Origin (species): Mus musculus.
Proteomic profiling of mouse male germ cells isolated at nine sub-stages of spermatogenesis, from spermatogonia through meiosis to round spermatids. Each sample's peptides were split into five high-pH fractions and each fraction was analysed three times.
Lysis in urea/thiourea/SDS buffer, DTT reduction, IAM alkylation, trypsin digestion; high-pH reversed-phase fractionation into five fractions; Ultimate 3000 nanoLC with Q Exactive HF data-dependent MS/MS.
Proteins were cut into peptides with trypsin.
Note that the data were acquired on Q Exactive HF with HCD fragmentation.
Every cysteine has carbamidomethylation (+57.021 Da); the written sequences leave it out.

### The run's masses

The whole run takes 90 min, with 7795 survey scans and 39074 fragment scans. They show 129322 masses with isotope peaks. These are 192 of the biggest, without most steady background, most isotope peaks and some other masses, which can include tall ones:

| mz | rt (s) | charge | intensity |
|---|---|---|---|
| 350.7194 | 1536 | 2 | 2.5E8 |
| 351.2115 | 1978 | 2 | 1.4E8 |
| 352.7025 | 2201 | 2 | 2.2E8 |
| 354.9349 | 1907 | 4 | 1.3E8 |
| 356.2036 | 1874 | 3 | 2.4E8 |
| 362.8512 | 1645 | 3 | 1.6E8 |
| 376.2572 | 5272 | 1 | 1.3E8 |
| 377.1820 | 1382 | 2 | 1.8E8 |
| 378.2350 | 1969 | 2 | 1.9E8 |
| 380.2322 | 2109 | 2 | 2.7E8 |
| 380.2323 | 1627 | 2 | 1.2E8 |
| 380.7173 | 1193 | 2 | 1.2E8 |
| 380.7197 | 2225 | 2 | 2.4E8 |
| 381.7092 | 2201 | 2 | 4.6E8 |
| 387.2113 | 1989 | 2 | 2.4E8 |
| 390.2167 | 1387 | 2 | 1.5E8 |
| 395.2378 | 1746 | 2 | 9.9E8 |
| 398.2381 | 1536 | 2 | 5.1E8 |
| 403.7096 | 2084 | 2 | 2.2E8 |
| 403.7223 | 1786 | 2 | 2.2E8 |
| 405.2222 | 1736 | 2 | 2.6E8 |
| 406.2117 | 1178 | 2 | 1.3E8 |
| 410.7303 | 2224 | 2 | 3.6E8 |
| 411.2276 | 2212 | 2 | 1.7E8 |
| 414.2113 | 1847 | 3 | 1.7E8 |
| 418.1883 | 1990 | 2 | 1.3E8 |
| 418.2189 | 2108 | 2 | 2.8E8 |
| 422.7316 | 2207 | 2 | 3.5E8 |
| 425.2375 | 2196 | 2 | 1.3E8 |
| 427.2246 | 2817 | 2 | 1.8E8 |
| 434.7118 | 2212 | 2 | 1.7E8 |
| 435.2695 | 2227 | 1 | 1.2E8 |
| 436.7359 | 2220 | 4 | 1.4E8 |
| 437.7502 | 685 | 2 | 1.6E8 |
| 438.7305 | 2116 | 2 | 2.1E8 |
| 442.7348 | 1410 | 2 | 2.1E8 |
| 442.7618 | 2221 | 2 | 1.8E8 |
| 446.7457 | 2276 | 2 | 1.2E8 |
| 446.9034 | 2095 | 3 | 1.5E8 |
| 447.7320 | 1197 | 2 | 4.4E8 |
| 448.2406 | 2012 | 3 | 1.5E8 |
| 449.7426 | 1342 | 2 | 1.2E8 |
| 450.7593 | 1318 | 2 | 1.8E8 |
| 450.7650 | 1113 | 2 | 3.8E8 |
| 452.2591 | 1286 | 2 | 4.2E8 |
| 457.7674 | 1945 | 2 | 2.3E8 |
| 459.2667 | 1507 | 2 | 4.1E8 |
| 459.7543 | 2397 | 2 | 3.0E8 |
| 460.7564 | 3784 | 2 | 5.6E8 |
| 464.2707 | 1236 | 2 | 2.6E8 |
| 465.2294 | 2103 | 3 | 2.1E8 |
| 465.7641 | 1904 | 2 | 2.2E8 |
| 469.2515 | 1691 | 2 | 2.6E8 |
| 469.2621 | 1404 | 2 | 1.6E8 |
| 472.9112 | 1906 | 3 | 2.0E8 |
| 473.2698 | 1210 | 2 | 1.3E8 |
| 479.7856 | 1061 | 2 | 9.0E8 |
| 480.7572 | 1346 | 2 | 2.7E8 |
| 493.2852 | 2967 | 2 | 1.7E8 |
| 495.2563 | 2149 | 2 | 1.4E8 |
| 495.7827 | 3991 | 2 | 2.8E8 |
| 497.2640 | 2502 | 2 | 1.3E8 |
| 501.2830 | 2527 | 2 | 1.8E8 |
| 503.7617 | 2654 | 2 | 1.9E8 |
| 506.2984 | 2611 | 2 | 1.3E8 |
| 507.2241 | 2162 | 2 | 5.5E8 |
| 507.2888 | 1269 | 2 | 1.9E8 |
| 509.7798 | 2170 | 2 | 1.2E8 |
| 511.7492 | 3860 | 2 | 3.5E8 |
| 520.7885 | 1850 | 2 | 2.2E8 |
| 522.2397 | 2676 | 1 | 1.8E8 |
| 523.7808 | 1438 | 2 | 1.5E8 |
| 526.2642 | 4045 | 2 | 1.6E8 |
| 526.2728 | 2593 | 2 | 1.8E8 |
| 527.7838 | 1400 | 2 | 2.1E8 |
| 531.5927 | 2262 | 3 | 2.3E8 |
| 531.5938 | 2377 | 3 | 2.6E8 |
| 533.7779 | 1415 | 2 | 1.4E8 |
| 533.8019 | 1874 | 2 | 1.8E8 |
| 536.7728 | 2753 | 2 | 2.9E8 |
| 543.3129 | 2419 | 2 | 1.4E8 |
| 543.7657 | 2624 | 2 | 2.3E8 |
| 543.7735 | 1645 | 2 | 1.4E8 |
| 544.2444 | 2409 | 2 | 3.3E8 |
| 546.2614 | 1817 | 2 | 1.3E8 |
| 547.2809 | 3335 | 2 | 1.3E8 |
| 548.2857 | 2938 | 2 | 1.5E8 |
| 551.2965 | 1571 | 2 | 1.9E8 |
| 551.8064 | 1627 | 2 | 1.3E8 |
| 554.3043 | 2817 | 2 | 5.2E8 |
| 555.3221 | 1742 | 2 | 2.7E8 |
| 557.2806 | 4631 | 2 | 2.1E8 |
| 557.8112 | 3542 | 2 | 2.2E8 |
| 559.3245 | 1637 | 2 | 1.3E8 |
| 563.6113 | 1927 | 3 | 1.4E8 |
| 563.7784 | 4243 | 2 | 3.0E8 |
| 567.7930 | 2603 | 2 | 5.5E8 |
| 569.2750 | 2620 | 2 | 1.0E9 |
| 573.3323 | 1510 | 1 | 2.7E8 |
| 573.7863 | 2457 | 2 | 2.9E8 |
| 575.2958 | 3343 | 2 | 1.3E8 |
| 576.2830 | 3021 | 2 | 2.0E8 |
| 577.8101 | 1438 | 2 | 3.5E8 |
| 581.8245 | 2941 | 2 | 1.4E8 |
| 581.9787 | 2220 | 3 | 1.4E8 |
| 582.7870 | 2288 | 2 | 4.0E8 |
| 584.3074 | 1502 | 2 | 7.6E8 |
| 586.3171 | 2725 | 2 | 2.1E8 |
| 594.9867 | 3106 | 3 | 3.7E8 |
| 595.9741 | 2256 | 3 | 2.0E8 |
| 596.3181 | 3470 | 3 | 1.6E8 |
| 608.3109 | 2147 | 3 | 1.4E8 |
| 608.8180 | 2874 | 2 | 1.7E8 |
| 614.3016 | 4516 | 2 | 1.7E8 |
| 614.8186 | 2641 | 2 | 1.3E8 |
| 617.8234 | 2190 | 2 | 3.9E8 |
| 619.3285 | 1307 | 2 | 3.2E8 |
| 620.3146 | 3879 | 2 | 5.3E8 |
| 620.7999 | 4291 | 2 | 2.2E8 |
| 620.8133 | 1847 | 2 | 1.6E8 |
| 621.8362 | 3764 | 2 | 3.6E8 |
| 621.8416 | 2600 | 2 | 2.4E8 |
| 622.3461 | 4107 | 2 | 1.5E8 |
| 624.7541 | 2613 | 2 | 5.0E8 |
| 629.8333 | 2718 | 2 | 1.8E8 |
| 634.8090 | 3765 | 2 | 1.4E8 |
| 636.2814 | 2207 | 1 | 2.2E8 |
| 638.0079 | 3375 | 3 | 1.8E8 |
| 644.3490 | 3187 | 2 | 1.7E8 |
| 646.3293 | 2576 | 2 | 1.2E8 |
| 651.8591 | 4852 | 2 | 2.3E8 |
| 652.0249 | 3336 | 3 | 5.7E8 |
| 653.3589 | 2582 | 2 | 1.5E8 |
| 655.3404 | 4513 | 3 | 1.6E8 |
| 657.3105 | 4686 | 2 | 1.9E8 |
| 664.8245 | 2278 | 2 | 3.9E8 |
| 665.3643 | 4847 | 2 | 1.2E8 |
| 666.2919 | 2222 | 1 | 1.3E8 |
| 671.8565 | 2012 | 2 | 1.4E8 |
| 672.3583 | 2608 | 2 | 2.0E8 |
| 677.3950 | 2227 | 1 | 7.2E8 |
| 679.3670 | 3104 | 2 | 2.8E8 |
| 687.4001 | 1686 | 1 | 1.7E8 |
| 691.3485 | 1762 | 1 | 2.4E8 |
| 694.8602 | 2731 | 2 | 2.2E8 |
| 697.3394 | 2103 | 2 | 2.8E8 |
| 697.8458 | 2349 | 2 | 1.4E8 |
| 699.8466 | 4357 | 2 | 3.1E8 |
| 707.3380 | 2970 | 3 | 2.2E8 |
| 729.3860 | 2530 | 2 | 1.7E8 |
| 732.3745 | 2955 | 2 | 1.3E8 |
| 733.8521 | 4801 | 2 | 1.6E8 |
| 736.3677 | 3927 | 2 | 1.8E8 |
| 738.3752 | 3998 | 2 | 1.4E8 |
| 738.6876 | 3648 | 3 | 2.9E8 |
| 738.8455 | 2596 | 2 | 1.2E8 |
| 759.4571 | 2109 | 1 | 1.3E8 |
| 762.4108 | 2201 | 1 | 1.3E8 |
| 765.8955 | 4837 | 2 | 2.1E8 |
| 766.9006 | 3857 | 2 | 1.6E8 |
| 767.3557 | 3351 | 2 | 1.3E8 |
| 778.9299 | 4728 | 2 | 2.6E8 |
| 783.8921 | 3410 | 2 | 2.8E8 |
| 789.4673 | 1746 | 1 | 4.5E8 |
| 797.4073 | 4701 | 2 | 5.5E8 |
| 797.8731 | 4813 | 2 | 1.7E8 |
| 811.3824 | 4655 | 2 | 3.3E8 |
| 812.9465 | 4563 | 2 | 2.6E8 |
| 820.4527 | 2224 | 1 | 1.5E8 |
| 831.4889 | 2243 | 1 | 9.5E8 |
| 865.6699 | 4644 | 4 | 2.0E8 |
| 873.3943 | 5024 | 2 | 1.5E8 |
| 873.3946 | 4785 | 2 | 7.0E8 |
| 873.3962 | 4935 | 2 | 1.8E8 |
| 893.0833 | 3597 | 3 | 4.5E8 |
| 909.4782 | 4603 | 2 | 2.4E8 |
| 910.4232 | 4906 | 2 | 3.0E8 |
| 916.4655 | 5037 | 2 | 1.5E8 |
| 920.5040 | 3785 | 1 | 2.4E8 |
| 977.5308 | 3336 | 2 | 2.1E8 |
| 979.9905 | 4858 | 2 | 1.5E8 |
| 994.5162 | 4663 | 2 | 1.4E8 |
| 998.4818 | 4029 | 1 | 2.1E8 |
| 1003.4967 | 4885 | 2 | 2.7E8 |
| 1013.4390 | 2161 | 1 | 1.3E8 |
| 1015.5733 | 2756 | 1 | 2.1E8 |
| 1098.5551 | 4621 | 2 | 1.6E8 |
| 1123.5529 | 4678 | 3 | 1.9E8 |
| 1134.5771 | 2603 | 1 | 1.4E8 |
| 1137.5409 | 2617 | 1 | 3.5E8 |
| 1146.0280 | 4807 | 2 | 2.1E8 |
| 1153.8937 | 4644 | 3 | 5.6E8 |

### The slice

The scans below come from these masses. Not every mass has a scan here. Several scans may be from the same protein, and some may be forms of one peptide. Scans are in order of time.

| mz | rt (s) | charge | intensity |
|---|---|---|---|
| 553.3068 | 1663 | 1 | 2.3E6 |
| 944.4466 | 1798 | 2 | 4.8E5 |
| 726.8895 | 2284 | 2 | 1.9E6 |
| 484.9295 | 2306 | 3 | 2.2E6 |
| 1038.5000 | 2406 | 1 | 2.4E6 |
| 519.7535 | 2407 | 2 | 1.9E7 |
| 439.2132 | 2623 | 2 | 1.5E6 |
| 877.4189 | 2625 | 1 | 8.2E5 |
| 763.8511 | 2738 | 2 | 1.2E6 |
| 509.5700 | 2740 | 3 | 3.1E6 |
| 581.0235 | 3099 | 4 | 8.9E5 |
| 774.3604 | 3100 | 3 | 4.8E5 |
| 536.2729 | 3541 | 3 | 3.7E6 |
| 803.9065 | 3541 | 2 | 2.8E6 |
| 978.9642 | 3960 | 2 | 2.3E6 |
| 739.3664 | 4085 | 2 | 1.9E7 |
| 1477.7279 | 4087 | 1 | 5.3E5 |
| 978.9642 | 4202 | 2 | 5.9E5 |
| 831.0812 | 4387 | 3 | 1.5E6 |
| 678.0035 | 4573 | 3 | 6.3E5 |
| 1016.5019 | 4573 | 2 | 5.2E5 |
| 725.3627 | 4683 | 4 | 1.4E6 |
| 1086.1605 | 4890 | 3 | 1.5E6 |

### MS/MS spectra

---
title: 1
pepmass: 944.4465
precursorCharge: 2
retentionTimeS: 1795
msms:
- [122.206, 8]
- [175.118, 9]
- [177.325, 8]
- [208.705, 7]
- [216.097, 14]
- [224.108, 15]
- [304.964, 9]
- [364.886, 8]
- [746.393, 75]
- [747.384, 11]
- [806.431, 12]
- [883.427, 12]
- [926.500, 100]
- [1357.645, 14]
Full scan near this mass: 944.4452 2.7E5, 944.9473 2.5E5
Interpretation: SQSDLTGTTNHPAFQQR (confidence 90%)
Source protein: Histone acetyltransferase KAT6B (Kat6b, Q8BRB7)
Labelled peaks: 175.118: y1; 216.097: b2; 746.393: y6; 1357.645: y12

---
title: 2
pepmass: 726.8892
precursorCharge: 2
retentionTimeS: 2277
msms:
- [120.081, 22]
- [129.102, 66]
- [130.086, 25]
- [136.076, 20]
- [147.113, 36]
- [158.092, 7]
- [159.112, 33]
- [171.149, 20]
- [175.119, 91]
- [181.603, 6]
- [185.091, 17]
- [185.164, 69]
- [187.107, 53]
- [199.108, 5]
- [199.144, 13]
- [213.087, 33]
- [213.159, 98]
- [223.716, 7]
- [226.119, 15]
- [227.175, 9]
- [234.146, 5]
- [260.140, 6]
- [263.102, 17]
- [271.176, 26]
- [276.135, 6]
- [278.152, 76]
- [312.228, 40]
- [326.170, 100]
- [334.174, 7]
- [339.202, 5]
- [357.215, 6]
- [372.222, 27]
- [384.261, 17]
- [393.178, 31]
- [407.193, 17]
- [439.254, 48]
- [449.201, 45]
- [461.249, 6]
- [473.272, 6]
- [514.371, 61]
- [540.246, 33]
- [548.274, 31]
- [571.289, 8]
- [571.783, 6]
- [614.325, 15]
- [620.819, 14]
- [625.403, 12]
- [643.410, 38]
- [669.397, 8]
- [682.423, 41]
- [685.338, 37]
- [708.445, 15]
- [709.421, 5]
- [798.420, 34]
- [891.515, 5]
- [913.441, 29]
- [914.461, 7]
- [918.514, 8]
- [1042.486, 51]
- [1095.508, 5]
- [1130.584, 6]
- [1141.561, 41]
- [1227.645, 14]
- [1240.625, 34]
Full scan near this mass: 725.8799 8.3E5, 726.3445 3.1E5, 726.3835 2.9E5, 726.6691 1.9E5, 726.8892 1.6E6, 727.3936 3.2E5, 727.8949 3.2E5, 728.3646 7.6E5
Interpretation: LVVVEDLHSGTQR (confidence 99%)
Source protein: WD repeat-containing protein 90 (Wdr90, Q6ZPG2)
Labelled peaks: 158.092: y1-NH3; 175.119: y1; 185.164: a2; 213.159: b2; 312.228: b3; 461.249: y4; 548.274: y5; 571.289: y10 2+; 620.819: y11 2+; 685.338: y6; 798.420: y7; 913.441: y8; 1042.486: y9; 1141.561: y10; 1240.625: y11

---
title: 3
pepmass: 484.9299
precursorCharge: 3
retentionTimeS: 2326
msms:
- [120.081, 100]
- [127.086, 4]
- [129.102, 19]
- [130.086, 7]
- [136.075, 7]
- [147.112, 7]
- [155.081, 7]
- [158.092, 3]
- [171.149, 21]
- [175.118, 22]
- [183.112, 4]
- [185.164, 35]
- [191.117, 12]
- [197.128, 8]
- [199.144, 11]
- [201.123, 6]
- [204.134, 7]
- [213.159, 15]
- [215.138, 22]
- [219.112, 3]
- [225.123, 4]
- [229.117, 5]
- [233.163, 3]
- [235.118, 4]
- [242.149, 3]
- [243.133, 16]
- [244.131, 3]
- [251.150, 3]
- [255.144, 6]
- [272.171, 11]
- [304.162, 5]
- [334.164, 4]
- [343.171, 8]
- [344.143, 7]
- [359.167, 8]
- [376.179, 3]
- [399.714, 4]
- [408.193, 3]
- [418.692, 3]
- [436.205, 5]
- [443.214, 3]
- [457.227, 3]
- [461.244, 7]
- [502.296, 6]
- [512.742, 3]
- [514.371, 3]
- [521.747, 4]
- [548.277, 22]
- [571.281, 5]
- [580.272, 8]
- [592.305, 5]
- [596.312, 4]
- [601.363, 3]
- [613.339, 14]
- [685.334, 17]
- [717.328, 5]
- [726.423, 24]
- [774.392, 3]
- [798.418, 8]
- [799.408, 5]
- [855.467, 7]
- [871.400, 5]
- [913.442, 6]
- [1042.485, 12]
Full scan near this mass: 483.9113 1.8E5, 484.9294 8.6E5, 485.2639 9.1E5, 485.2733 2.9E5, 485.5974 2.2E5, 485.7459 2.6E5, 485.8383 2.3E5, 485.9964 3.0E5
The same neutral mass as scan 2, at another charge. Shared peaks include scan 2's y1, y4, y5, y6, y7, y8, y9 and y10 2+.
Interpretation: LVVVEDLHSGTQR (confidence 99%)
Source protein: WD repeat-containing protein 90 (Wdr90, Q6ZPG2)
Labelled peaks: 158.092: y1-NH3; 175.118: y1; 185.164: a2; 213.159: b2; 334.164: y6-H2O 2+; 343.171: y6 2+; 344.143: internal VED; 399.714: y7 2+; 443.214: internal VVED; 457.227: y8 2+; 461.244: y4; 512.742: y9-H2O 2+; 521.747: y9 2+; 548.277: y5; 571.281: y10 2+; 685.334: y6; 798.418: y7; 913.442: y8; 1042.485: y9

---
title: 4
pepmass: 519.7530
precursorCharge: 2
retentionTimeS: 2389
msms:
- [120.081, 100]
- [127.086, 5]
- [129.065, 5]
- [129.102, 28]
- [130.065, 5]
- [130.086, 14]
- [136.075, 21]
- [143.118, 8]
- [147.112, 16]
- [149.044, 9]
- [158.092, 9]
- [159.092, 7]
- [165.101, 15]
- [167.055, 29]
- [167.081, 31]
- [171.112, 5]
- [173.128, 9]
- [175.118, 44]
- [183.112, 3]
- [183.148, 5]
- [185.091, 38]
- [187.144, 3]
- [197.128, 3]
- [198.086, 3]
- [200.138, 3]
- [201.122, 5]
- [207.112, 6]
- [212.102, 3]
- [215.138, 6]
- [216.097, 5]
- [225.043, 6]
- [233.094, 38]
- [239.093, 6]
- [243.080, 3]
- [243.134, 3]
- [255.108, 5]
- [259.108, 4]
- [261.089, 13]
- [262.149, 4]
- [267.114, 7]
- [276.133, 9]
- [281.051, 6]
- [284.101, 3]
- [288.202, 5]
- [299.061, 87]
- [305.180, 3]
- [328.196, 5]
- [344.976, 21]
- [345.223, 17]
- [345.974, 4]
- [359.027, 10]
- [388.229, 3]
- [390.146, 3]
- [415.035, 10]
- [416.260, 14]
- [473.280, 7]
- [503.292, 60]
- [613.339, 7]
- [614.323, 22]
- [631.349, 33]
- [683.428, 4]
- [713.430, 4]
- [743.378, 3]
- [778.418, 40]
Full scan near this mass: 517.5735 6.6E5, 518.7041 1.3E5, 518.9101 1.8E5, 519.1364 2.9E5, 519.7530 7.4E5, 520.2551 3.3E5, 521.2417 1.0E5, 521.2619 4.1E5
Interpretation: EMFQSAGIR (confidence 99%)
Source protein: CCA tRNA nucleotidyltransferase 1, mitochondrial (Trnt1, Q8K1J6)
Labelled peaks: 120.081: imm F; 129.065: internal AG; 143.118: internal GI-CO; 158.092: y1-NH3; 171.112: internal GI; 175.118: y1; 198.086: internal QS-H2O; 216.097: internal QS; 233.094: a2; 243.080: b2-H2O; 261.089: b2; 276.133: internal FQ; 288.202: y2; 328.196: y3-NH3; 345.223: y3; 390.146: b3-H2O; 416.260: y4; 503.292: y5; 613.339: y6-H2O; 614.323: y6-NH3; 631.349: y6; 778.418: y7

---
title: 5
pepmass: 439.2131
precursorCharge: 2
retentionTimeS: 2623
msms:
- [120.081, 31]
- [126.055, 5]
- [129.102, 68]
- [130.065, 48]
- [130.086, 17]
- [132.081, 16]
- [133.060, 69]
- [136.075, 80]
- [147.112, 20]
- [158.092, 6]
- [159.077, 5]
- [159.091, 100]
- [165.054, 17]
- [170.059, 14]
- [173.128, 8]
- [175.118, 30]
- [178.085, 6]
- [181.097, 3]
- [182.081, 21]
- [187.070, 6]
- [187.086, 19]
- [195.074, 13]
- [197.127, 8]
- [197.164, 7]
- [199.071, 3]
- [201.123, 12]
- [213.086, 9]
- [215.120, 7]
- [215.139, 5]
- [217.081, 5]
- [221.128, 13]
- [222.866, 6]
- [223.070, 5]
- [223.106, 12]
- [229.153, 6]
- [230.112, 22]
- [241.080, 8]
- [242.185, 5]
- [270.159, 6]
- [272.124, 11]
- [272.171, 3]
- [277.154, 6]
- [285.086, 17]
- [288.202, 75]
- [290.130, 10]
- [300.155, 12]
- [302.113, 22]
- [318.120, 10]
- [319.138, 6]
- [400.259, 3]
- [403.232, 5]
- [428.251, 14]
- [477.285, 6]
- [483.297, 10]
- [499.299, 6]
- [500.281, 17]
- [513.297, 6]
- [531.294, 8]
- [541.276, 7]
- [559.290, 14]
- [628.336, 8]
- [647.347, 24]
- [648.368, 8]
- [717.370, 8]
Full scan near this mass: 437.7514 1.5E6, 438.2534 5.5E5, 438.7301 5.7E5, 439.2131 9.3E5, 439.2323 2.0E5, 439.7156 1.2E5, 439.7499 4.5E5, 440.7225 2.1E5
Interpretation: KLGEMWN (confidence 90%)
Source protein: High mobility group protein B3 (Hmgb3, O54879) (or a close relative)
Labelled peaks: 133.060: y1; 159.091: imm W; 242.185: b2; 300.155: internal LGE; 302.113: y2-NH3; 319.138: y2; 428.251: b4; 531.294: a5; 541.276: b5-H2O; 559.290: b5

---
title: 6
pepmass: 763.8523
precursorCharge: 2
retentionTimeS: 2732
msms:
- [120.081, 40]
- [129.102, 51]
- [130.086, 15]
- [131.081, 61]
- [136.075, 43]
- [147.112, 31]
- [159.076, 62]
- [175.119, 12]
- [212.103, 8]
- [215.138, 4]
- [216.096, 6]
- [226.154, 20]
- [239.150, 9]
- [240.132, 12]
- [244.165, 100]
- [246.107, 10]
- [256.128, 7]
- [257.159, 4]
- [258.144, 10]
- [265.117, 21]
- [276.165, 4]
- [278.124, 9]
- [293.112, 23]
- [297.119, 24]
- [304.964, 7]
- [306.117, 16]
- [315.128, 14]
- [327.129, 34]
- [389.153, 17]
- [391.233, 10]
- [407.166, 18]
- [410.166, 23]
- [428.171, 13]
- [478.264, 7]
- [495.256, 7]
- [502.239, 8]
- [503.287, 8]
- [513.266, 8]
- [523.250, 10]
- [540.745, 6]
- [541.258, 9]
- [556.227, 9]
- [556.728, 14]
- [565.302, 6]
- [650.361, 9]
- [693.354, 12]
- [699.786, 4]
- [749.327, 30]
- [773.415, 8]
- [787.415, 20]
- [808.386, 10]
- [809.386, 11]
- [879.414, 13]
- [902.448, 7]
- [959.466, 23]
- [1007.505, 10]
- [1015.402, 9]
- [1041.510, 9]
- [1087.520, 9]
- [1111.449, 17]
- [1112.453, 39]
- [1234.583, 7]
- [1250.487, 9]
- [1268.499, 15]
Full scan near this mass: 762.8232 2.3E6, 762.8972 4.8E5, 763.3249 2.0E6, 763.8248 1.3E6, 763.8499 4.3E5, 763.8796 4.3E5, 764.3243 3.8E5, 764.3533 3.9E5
Interpretation: YEFQGN(deam)HFQVTR (confidence 98%)
Source protein: Dipeptidyl peptidase 3 (Dpp3, Q99KK7)
Labelled peaks: 120.081: imm F; 136.075: imm Y; 175.119: y1; 265.117: a2; 276.165: y2; 293.112: b2; 503.287: y4; 650.361: y5; 787.415: y6; 902.448: y7; 959.466: y8; 1087.520: y9; 1234.583: y10

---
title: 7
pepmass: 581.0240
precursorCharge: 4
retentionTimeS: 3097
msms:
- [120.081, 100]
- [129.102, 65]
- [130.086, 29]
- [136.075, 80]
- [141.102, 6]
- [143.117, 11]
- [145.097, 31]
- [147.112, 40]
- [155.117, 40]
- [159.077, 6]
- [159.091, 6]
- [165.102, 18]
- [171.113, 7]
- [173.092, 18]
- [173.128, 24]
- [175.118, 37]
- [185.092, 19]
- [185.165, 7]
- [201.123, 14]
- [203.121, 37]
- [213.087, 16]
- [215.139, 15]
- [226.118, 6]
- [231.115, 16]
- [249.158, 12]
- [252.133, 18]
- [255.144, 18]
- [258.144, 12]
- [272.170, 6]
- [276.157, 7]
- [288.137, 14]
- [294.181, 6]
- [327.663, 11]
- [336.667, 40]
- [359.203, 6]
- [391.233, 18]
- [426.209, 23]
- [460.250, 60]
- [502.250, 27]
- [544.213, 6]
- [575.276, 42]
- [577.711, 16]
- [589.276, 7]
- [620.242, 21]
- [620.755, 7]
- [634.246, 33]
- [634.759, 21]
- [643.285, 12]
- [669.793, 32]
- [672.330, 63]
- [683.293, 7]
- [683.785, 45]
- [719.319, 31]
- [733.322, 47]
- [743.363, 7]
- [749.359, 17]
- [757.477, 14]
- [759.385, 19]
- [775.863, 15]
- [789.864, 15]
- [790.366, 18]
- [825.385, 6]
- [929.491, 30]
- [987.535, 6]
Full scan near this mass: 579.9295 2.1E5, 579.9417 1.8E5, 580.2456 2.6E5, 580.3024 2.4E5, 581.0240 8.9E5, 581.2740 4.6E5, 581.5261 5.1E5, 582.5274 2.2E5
Interpretation: SGYQQAASEHGLVVIAPDTSPR with a calcium ion in place of two protons (+37.947 Da) (unlocalised) (confidence 90%)
Source protein: S-formylglutathione hydrolase (Esd, Q9R0P3)
Labelled peaks: 136.075: imm Y; 175.118: y1; 255.144: y2-NH3; 272.170: y2; 327.663: y6-H2O 2+; 336.667: y6 2+; 359.203: y3; 460.250: y4; 575.276: y5; 577.711: b11 2+; 634.246: b12 2+; 672.330: y6; 683.785: b13 2+; 733.322: b14 2+; 743.363: y7; 789.864: b15 2+; 790.366: b15 2+ isotope; 825.385: b16 2+

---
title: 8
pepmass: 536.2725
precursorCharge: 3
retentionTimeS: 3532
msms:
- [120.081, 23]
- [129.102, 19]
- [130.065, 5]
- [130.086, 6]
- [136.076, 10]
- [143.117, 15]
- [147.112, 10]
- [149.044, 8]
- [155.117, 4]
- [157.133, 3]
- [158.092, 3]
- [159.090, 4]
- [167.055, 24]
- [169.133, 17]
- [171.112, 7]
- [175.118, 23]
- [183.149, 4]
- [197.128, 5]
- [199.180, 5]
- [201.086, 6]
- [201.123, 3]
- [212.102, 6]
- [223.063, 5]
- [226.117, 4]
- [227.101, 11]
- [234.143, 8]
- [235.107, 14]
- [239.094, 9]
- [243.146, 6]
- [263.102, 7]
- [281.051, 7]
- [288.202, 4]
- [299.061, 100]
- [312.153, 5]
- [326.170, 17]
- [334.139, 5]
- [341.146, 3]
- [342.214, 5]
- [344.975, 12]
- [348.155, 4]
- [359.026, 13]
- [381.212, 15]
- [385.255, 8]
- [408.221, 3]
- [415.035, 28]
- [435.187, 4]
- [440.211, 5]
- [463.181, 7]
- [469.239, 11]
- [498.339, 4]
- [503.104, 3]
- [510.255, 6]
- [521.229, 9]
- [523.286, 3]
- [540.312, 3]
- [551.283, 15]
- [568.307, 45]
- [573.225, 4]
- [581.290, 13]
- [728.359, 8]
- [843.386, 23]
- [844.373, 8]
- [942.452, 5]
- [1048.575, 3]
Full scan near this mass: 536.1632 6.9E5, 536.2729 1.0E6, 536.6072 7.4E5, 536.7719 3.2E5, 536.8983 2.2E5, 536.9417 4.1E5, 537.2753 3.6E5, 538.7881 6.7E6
Interpretation: KNPEVPVN(deam)FAEFSK (confidence 99%)
Source protein: High mobility group protein B3 (Hmgb3, O54879)
Labelled peaks: 120.081: imm F; 129.102: y1-H2O; 130.086: y1-NH3; 147.112: y1; 226.117: b2-NH3; 234.143: y2; 243.146: b2; 312.153: internal PVN(deam); 326.170: internal PEV; 334.139: internal N(deam)FA; 341.146: internal NPE; 348.155: internal FAE; 381.212: y3; 435.187: internal AEFS; 440.211: internal NPEV; 463.181: internal N(deam)FAE; 469.239: b4; 510.255: y4; 540.312: a5; 551.283: b5-NH3; 568.307: b5; 581.290: y5; 728.359: y6; 843.386: y7; 942.452: y8

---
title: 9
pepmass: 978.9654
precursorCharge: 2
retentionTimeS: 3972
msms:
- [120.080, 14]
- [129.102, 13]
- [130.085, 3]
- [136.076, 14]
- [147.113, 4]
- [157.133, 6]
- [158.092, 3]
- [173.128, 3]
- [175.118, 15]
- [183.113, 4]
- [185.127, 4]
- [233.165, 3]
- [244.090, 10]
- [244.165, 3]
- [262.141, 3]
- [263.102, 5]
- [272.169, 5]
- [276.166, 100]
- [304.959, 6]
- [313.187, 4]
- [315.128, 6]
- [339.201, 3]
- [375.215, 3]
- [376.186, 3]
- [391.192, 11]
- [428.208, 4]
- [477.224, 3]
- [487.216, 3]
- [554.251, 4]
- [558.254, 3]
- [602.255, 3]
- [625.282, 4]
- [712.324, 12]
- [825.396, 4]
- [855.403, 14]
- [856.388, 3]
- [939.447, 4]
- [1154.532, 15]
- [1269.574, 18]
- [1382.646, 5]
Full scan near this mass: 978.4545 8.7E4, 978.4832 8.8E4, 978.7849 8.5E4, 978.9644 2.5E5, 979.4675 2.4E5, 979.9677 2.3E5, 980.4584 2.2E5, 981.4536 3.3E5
Interpretation: LAQDFLDSQNLSAYN(deam)TR (confidence 99%)
Source protein: Dipeptidyl peptidase 3 (Dpp3, Q99KK7)
Labelled peaks: 120.080: imm F; 136.076: imm Y; 157.133: a2; 158.092: y1-NH3; 175.118: y1; 185.127: b2; 244.090: internal QD; 263.102: internal DF; 276.166: y2; 313.187: b3; 315.128: internal AQD; 376.186: internal DFL; 391.192: y3; 428.208: b4; 554.251: y4; 558.254: b5-NH3; 625.282: y5; 712.324: y6; 825.396: y7; 939.447: y8; 1154.532: y10; 1269.574: y11; 1382.646: y12

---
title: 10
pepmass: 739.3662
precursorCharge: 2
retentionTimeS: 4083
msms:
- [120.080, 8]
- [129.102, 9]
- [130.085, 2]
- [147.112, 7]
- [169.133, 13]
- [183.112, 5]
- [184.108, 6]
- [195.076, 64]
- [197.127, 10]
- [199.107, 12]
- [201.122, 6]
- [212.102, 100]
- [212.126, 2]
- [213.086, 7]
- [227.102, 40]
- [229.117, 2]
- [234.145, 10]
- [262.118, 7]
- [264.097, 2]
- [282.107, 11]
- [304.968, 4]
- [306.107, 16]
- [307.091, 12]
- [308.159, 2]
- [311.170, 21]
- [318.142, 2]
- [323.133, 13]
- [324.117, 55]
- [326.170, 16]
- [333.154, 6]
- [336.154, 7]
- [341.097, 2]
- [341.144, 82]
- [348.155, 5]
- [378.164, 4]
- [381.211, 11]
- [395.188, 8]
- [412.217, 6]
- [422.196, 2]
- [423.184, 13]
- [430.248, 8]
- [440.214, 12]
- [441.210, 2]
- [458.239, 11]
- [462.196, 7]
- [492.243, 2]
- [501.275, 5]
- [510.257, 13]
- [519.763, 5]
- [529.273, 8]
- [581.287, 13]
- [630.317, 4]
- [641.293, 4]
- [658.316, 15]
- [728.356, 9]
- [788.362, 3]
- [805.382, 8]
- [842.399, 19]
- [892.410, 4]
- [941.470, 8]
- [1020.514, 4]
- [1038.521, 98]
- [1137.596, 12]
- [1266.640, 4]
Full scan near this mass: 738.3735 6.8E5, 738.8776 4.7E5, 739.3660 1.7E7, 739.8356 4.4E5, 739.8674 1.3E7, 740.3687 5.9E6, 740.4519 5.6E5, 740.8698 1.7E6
Against scan 8, this peptide measures about 129.08 Da lighter. Recurring here: scan 8's y1, y2, y3, y4, y5 and y6.
Interpretation: NPEVPVNFAEFSK (confidence 99%)
Source protein: High mobility group protein B3 (Hmgb3, O54879)
Labelled peaks: 120.080: imm F; 129.102: y1-H2O; 130.085: y1-NH3; 147.112: y1; 169.133: internal VP-CO; 184.108: a2; 195.076: b2-NH3; 197.127: internal VP; 199.107: internal PE-CO; 201.122: internal EV-CO; 212.102: b2; 227.102: internal PE; 229.117: internal EV; 234.145: y2; 262.118: internal NF; 308.159: internal PEV-H2O; 311.170: internal PVN; 323.133: b3-H2O; 324.117: b3-NH3; 326.170: internal PEV; 333.154: internal NFA; 341.144: b3; 348.155: internal FAE; 381.211: y3; 412.217: a4; 422.196: b4-H2O; 423.184: b4-NH3; 440.214: b4; 458.239: internal PVNF; 462.196: internal NFAE; 492.243: y4-H2O; 510.257: y4; 519.763: y9 2+; 529.273: internal PVNFA; 581.287: y5; 658.316: internal PVNFAE; 728.356: y6; 842.399: y7; 941.470: y8; 1020.514: y9-H2O; 1038.521: y9; 1137.596: y10; 1266.640: y11

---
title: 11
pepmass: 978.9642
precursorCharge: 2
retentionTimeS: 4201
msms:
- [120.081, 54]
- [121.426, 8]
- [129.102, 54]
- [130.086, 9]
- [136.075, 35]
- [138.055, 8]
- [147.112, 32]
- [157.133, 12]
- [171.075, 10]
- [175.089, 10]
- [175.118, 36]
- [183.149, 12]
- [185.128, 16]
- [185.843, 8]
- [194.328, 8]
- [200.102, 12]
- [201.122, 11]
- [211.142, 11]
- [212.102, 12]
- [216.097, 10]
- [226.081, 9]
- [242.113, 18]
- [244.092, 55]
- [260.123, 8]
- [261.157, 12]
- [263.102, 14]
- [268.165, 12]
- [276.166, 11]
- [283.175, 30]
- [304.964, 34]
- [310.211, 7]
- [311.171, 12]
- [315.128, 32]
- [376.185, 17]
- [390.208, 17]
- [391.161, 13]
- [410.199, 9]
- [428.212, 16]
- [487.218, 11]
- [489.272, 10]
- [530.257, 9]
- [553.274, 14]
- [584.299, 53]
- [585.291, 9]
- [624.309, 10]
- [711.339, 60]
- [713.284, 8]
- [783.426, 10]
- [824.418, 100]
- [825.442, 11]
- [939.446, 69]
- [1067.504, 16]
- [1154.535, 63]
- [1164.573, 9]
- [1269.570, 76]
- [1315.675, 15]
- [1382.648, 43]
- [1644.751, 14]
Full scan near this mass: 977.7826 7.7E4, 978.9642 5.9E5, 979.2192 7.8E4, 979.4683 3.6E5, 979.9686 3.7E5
The same precursor as scan 9, but 4 min later. A modification may sit on another residue here, which would move the fragments between the two sites. Shared peaks include scan 9's b2, b4, y1, y2, y8, y10, y11 and y12.
Interpretation: LAQDFLDSQN(deam)LSAYNTR (confidence 99%)
Source protein: Dipeptidyl peptidase 3 (Dpp3, Q99KK7)
Labelled peaks: 120.081: imm F; 136.075: imm Y; 157.133: a2; 175.118: y1; 185.128: b2; 200.102: internal AQ; 201.122: internal LS; 216.097: internal SQ; 244.092: internal QD; 261.157: internal FL; 263.102: internal DF; 276.166: y2; 315.128: internal AQD; 376.185: internal DFL; 390.208: y3; 391.161: internal QDF; 410.199: b4-H2O; 428.212: b4; 553.274: y4; 624.309: y5; 711.339: y6; 824.418: y7; 939.446: y8; 1067.504: y9; 1154.535: y10; 1269.570: y11; 1382.648: y12; 1644.751: y14

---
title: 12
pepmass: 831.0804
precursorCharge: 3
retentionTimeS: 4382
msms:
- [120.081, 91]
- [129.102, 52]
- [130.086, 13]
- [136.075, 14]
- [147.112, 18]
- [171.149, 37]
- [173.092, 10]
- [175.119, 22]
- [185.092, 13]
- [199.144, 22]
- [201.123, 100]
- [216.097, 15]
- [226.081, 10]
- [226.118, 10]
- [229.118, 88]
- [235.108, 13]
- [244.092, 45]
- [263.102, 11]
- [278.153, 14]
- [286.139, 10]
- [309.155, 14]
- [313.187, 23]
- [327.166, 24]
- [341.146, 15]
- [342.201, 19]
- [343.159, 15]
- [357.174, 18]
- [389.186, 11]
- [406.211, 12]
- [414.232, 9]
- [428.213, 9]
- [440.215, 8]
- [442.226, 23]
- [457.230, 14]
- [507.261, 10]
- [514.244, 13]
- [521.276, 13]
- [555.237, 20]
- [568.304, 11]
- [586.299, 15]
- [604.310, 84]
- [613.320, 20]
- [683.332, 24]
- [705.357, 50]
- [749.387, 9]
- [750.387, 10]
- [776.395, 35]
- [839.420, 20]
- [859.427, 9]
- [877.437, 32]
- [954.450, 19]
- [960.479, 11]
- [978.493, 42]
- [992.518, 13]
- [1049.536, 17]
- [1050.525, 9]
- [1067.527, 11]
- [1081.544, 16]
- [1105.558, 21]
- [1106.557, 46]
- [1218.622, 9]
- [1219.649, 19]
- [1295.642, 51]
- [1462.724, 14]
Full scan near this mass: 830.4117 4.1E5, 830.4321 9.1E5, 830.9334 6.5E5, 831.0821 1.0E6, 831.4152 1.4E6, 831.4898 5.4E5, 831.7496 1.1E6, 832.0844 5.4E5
Interpretation: DLLN(deam)GVKPQDVDFATTATPTQMK (confidence 99%)
Source protein: CCA tRNA nucleotidyltransferase 1, mitochondrial (Trnt1, Q8K1J6)
Labelled peaks: 120.081: imm F; 129.102: y1-H2O; 130.086: y1-NH3; 147.112: y1; 173.092: internal AT; 201.123: a2; 216.097: internal QD-CO; 226.118: internal PQ; 229.118: b2; 235.108: internal DF-CO; 244.092: internal QD; 263.102: internal DF; 278.153: y2; 286.139: internal LN(deam)G; 309.155: internal PTQ-H2O; 327.166: internal PTQ; 341.146: internal PQD; 342.201: b3; 343.159: internal QDV; 389.186: y3-NH3; 406.211: y3; 428.213: internal TPTQ; 440.215: internal PQDV; 457.230: b4; 507.261: y4; 514.244: b5; 555.237: internal PQDVD; 586.299: y5-H2O; 604.310: y5; 613.320: b6; 705.357: y6; 776.395: y7; 859.427: y8-H2O; 877.437: y8; 960.479: y9-H2O; 978.493: y9; 1049.536: y10; 1081.544: b10; 1295.642: b12

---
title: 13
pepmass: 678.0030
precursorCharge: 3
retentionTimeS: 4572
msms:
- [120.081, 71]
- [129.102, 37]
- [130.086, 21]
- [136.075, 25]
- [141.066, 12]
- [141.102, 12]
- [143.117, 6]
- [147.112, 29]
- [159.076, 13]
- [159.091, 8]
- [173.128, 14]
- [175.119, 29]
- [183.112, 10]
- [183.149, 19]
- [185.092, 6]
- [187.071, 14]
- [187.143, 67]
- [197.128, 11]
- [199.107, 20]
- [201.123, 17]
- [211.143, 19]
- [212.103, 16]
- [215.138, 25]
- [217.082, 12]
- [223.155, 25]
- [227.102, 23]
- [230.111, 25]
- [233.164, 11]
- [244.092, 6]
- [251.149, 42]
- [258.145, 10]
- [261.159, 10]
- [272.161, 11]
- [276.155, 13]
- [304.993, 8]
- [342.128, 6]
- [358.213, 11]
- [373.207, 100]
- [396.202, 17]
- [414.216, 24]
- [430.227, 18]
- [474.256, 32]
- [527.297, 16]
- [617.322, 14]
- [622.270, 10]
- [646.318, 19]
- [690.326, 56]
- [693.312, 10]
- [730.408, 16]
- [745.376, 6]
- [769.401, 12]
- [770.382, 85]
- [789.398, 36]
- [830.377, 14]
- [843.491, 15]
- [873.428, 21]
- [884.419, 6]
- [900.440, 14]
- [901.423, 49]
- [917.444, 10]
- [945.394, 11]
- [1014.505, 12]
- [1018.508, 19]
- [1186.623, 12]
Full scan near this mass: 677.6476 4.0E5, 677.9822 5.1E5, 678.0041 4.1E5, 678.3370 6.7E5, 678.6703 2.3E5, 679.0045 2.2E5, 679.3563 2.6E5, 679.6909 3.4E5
Interpretation: HLYLQDMLTQVSETPEK (confidence 99%)
Source protein: Zinc finger protein 511 (Znf511, Q6P0X2)
Labelled peaks: 129.102: y1-H2O; 130.086: y1-NH3; 136.075: imm Y; 147.112: y1; 187.143: internal LT-CO; 197.128: internal LT-H2O; 199.107: internal TP; 212.103: internal TQ-H2O; 215.138: internal LT; 217.082: internal SE; 223.155: a2; 227.102: internal PE; 230.111: internal TQ; 244.092: internal QD; 251.149: b2; 258.145: y2-H2O; 276.155: y2; 373.207: y3; 396.202: b3-H2O; 414.216: b3; 474.256: y4; 527.297: b4; 690.326: y6; 770.382: b6; 789.398: y7; 873.428: a7; 901.423: b7; 1014.505: b8; 1018.508: y9

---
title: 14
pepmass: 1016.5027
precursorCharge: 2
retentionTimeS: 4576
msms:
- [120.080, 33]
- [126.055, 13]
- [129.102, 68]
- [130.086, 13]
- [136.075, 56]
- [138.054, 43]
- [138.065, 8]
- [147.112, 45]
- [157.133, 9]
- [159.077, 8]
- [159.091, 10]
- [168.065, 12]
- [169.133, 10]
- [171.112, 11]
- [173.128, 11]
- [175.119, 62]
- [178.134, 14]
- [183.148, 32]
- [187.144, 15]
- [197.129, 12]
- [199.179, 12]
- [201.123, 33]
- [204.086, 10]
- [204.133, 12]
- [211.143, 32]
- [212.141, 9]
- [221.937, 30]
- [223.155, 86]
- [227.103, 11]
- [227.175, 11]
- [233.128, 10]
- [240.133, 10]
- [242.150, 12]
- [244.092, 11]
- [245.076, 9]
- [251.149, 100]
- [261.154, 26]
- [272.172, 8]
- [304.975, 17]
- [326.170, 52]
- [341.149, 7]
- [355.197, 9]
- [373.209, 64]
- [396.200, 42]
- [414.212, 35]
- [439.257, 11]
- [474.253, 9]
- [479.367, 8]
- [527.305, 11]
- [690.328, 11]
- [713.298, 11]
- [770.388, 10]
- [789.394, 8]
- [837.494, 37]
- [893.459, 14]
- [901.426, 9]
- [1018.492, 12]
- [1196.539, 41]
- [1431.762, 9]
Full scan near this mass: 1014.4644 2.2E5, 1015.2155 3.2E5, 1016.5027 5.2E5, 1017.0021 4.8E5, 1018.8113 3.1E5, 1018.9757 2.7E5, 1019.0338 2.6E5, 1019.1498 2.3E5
The same neutral mass as scan 13, at another charge and at about the same time. The peaks in common include that scan's b6, b7, y1, y3, y4, y6, y7 and y9.
Interpretation: HLYLQDMLTQVSETPEK (confidence 99%)
Source protein: Zinc finger protein 511 (Znf511, Q6P0X2)
Labelled peaks: 129.102: y1-H2O; 130.086: y1-NH3; 136.075: imm Y; 147.112: y1; 223.155: a2; 251.149: b2; 355.197: y3-H2O; 373.209: y3; 396.200: b3-H2O; 414.212: b3; 474.253: y4; 527.305: b4; 690.328: y6; 770.388: b6; 789.394: y7; 901.426: b7; 1018.492: y9

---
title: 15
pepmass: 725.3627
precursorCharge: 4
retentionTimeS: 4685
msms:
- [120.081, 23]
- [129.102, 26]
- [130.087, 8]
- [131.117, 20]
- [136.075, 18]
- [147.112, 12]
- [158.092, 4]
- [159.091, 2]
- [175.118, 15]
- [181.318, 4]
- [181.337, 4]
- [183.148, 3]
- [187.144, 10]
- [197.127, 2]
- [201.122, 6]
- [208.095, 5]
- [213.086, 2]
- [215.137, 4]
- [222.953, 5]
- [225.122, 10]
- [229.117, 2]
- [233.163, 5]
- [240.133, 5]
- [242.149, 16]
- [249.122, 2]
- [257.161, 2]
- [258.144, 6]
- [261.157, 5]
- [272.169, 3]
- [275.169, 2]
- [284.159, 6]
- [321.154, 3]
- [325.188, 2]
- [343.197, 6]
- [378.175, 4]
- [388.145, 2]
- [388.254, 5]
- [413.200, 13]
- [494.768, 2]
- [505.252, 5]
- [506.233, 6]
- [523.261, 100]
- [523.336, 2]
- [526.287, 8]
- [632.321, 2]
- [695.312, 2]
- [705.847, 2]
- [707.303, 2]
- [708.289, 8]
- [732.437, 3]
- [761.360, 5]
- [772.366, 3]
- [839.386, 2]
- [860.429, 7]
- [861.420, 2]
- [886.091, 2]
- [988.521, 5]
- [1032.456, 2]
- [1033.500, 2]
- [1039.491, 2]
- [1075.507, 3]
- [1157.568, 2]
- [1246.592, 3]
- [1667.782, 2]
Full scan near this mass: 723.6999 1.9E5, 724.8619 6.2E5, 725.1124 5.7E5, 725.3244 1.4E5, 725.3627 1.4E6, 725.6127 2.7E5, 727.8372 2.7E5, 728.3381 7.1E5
Interpretation: LQTLQSVRPAFMDEYEKVEEDLQK via the M+2 peak (confidence 90%)
Source protein: Clusterin-associated protein 1 (Cluap1, Q8R3P7)
Labelled peaks: 120.081: imm F; 129.102: y1-H2O; 130.087: y1-NH3; 136.075: imm Y; 147.112: y1; 225.122: b2-NH3; 242.149: b2; 257.161: y2-H2O; 258.144: y2-NH3; 275.169: y2; 325.188: b3-H2O; 343.197: b3; 388.254: y3; 494.768: y8 2+; 632.321: y5; 761.360: y6; 860.429: y7; 988.521: y8; 1246.592: b21-NH3 2+

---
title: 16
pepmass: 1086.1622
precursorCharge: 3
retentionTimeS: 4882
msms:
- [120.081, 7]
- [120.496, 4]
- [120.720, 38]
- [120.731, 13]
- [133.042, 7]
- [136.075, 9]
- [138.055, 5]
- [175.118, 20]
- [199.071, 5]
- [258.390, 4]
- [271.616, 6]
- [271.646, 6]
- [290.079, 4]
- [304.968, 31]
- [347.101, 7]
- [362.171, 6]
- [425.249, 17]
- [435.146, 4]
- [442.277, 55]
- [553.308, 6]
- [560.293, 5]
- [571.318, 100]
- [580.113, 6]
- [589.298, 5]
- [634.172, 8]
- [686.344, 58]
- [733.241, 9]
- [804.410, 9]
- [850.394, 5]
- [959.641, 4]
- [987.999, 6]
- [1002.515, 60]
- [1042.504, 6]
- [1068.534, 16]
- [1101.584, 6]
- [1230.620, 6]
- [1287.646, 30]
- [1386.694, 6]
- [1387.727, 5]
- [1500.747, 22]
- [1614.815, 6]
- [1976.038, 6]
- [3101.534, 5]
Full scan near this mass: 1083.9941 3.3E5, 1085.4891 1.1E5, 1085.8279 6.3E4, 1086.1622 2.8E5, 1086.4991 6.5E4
Interpretation: DGDCEGVIFDGDPTYLNVGEVPTPFHTFR via the M+2 peak (confidence 90%)
Source protein: HORMA domain-containing protein 1 (Hormad1, Q9D5T7)
Labelled peaks: 120.081: imm F; 133.042: imm C(cam); 136.075: imm Y; 175.118: y1; 271.646: y4-H2O 2+; 347.101: internal CEG; 362.171: internal PTY; 435.146: internal FDGD; 560.293: y4; 589.298: internal PTYLN; 634.172: b6; 733.241: b7; 804.410: y6; 987.999: y17 2+; 1002.515: y8; 1101.584: y9; 1230.620: y10; 1287.646: y11; 1386.694: y12; 1500.747: y13

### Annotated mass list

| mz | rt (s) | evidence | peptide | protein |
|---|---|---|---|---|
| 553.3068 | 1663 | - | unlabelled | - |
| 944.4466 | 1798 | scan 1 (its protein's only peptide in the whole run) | SQSDLTGTTNHPAFQQR | Kat6b (rests on one peptide) |
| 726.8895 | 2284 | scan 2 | LVVVEDLHSGTQR | Wdr90 |
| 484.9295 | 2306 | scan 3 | LVVVEDLHSGTQR | Wdr90 |
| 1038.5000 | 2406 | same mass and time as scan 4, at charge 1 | EMFQSAGIR | Trnt1 |
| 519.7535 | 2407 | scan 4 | EMFQSAGIR | Trnt1 |
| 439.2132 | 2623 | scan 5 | KLGEMWN | Hmgb3 (or a close relative) |
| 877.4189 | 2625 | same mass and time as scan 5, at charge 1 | KLGEMWN | Hmgb3 (or a close relative) |
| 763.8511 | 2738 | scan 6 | YEFQGN(deam)HFQVTR | Dpp3 |
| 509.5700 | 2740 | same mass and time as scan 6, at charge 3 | YEFQGN(deam)HFQVTR | Dpp3 |
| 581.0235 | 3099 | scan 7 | SGYQQAASEHGLVVIAPDTSPR plus a calcium ion in place of two protons (+37.947 Da), site not determined | Esd |
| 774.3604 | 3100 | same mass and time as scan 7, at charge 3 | SGYQQAASEHGLVVIAPDTSPR + a calcium ion in place of two protons (+37.947 Da) (site open) | Esd |
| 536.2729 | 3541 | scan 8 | KNPEVPVN(deam)FAEFSK | Hmgb3 |
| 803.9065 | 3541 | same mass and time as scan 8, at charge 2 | KNPEVPVN(deam)FAEFSK | Hmgb3 |
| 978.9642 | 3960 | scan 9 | LAQDFLDSQNLSAYN(deam)TR | Dpp3 |
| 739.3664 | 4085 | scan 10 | NPEVPVNFAEFSK | Hmgb3 |
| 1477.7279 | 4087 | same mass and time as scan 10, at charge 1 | NPEVPVNFAEFSK | Hmgb3 |
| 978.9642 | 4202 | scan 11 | LAQDFLDSQN(deam)LSAYNTR | Dpp3 |
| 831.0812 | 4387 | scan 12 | DLLN(deam)GVKPQDVDFATTATPTQMK | Trnt1 |
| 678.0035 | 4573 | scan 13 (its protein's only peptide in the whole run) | HLYLQDMLTQVSETPEK | Znf511 (rests on one peptide) |
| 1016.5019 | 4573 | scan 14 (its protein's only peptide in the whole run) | HLYLQDMLTQVSETPEK | Znf511 (rests on one peptide) |
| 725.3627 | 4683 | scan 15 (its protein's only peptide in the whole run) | LQTLQSVRPAFMDEYEKVEEDLQK via the M+2 peak | Cluap1 (rests on one peptide) |
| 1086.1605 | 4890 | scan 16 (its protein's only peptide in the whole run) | DGDCEGVIFDGDPTYLNVGEVPTPFHTFR via the M+2 peak | Hormad1 (rests on one peptide) |

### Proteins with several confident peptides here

- Scans 4 and 12: 2 peptides of CCA tRNA nucleotidyltransferase 1, mitochondrial (Trnt1, Q8K1J6). These scans cover residues 68-99 of its 434 residues.
- Scans 5, 8 and 10: 3 peptides of High mobility group protein B3 (Hmgb3, O54879). These scans cover residues 30-43 and 126-132 of its 200 residues. 1 of the peptides could also come from a close relative.
- Scans 6, 9 and 11: 2 peptides of Dipeptidyl peptidase 3 (Dpp3, Q99KK7). These scans cover residues 183-199 and 237-248 of its 738 residues.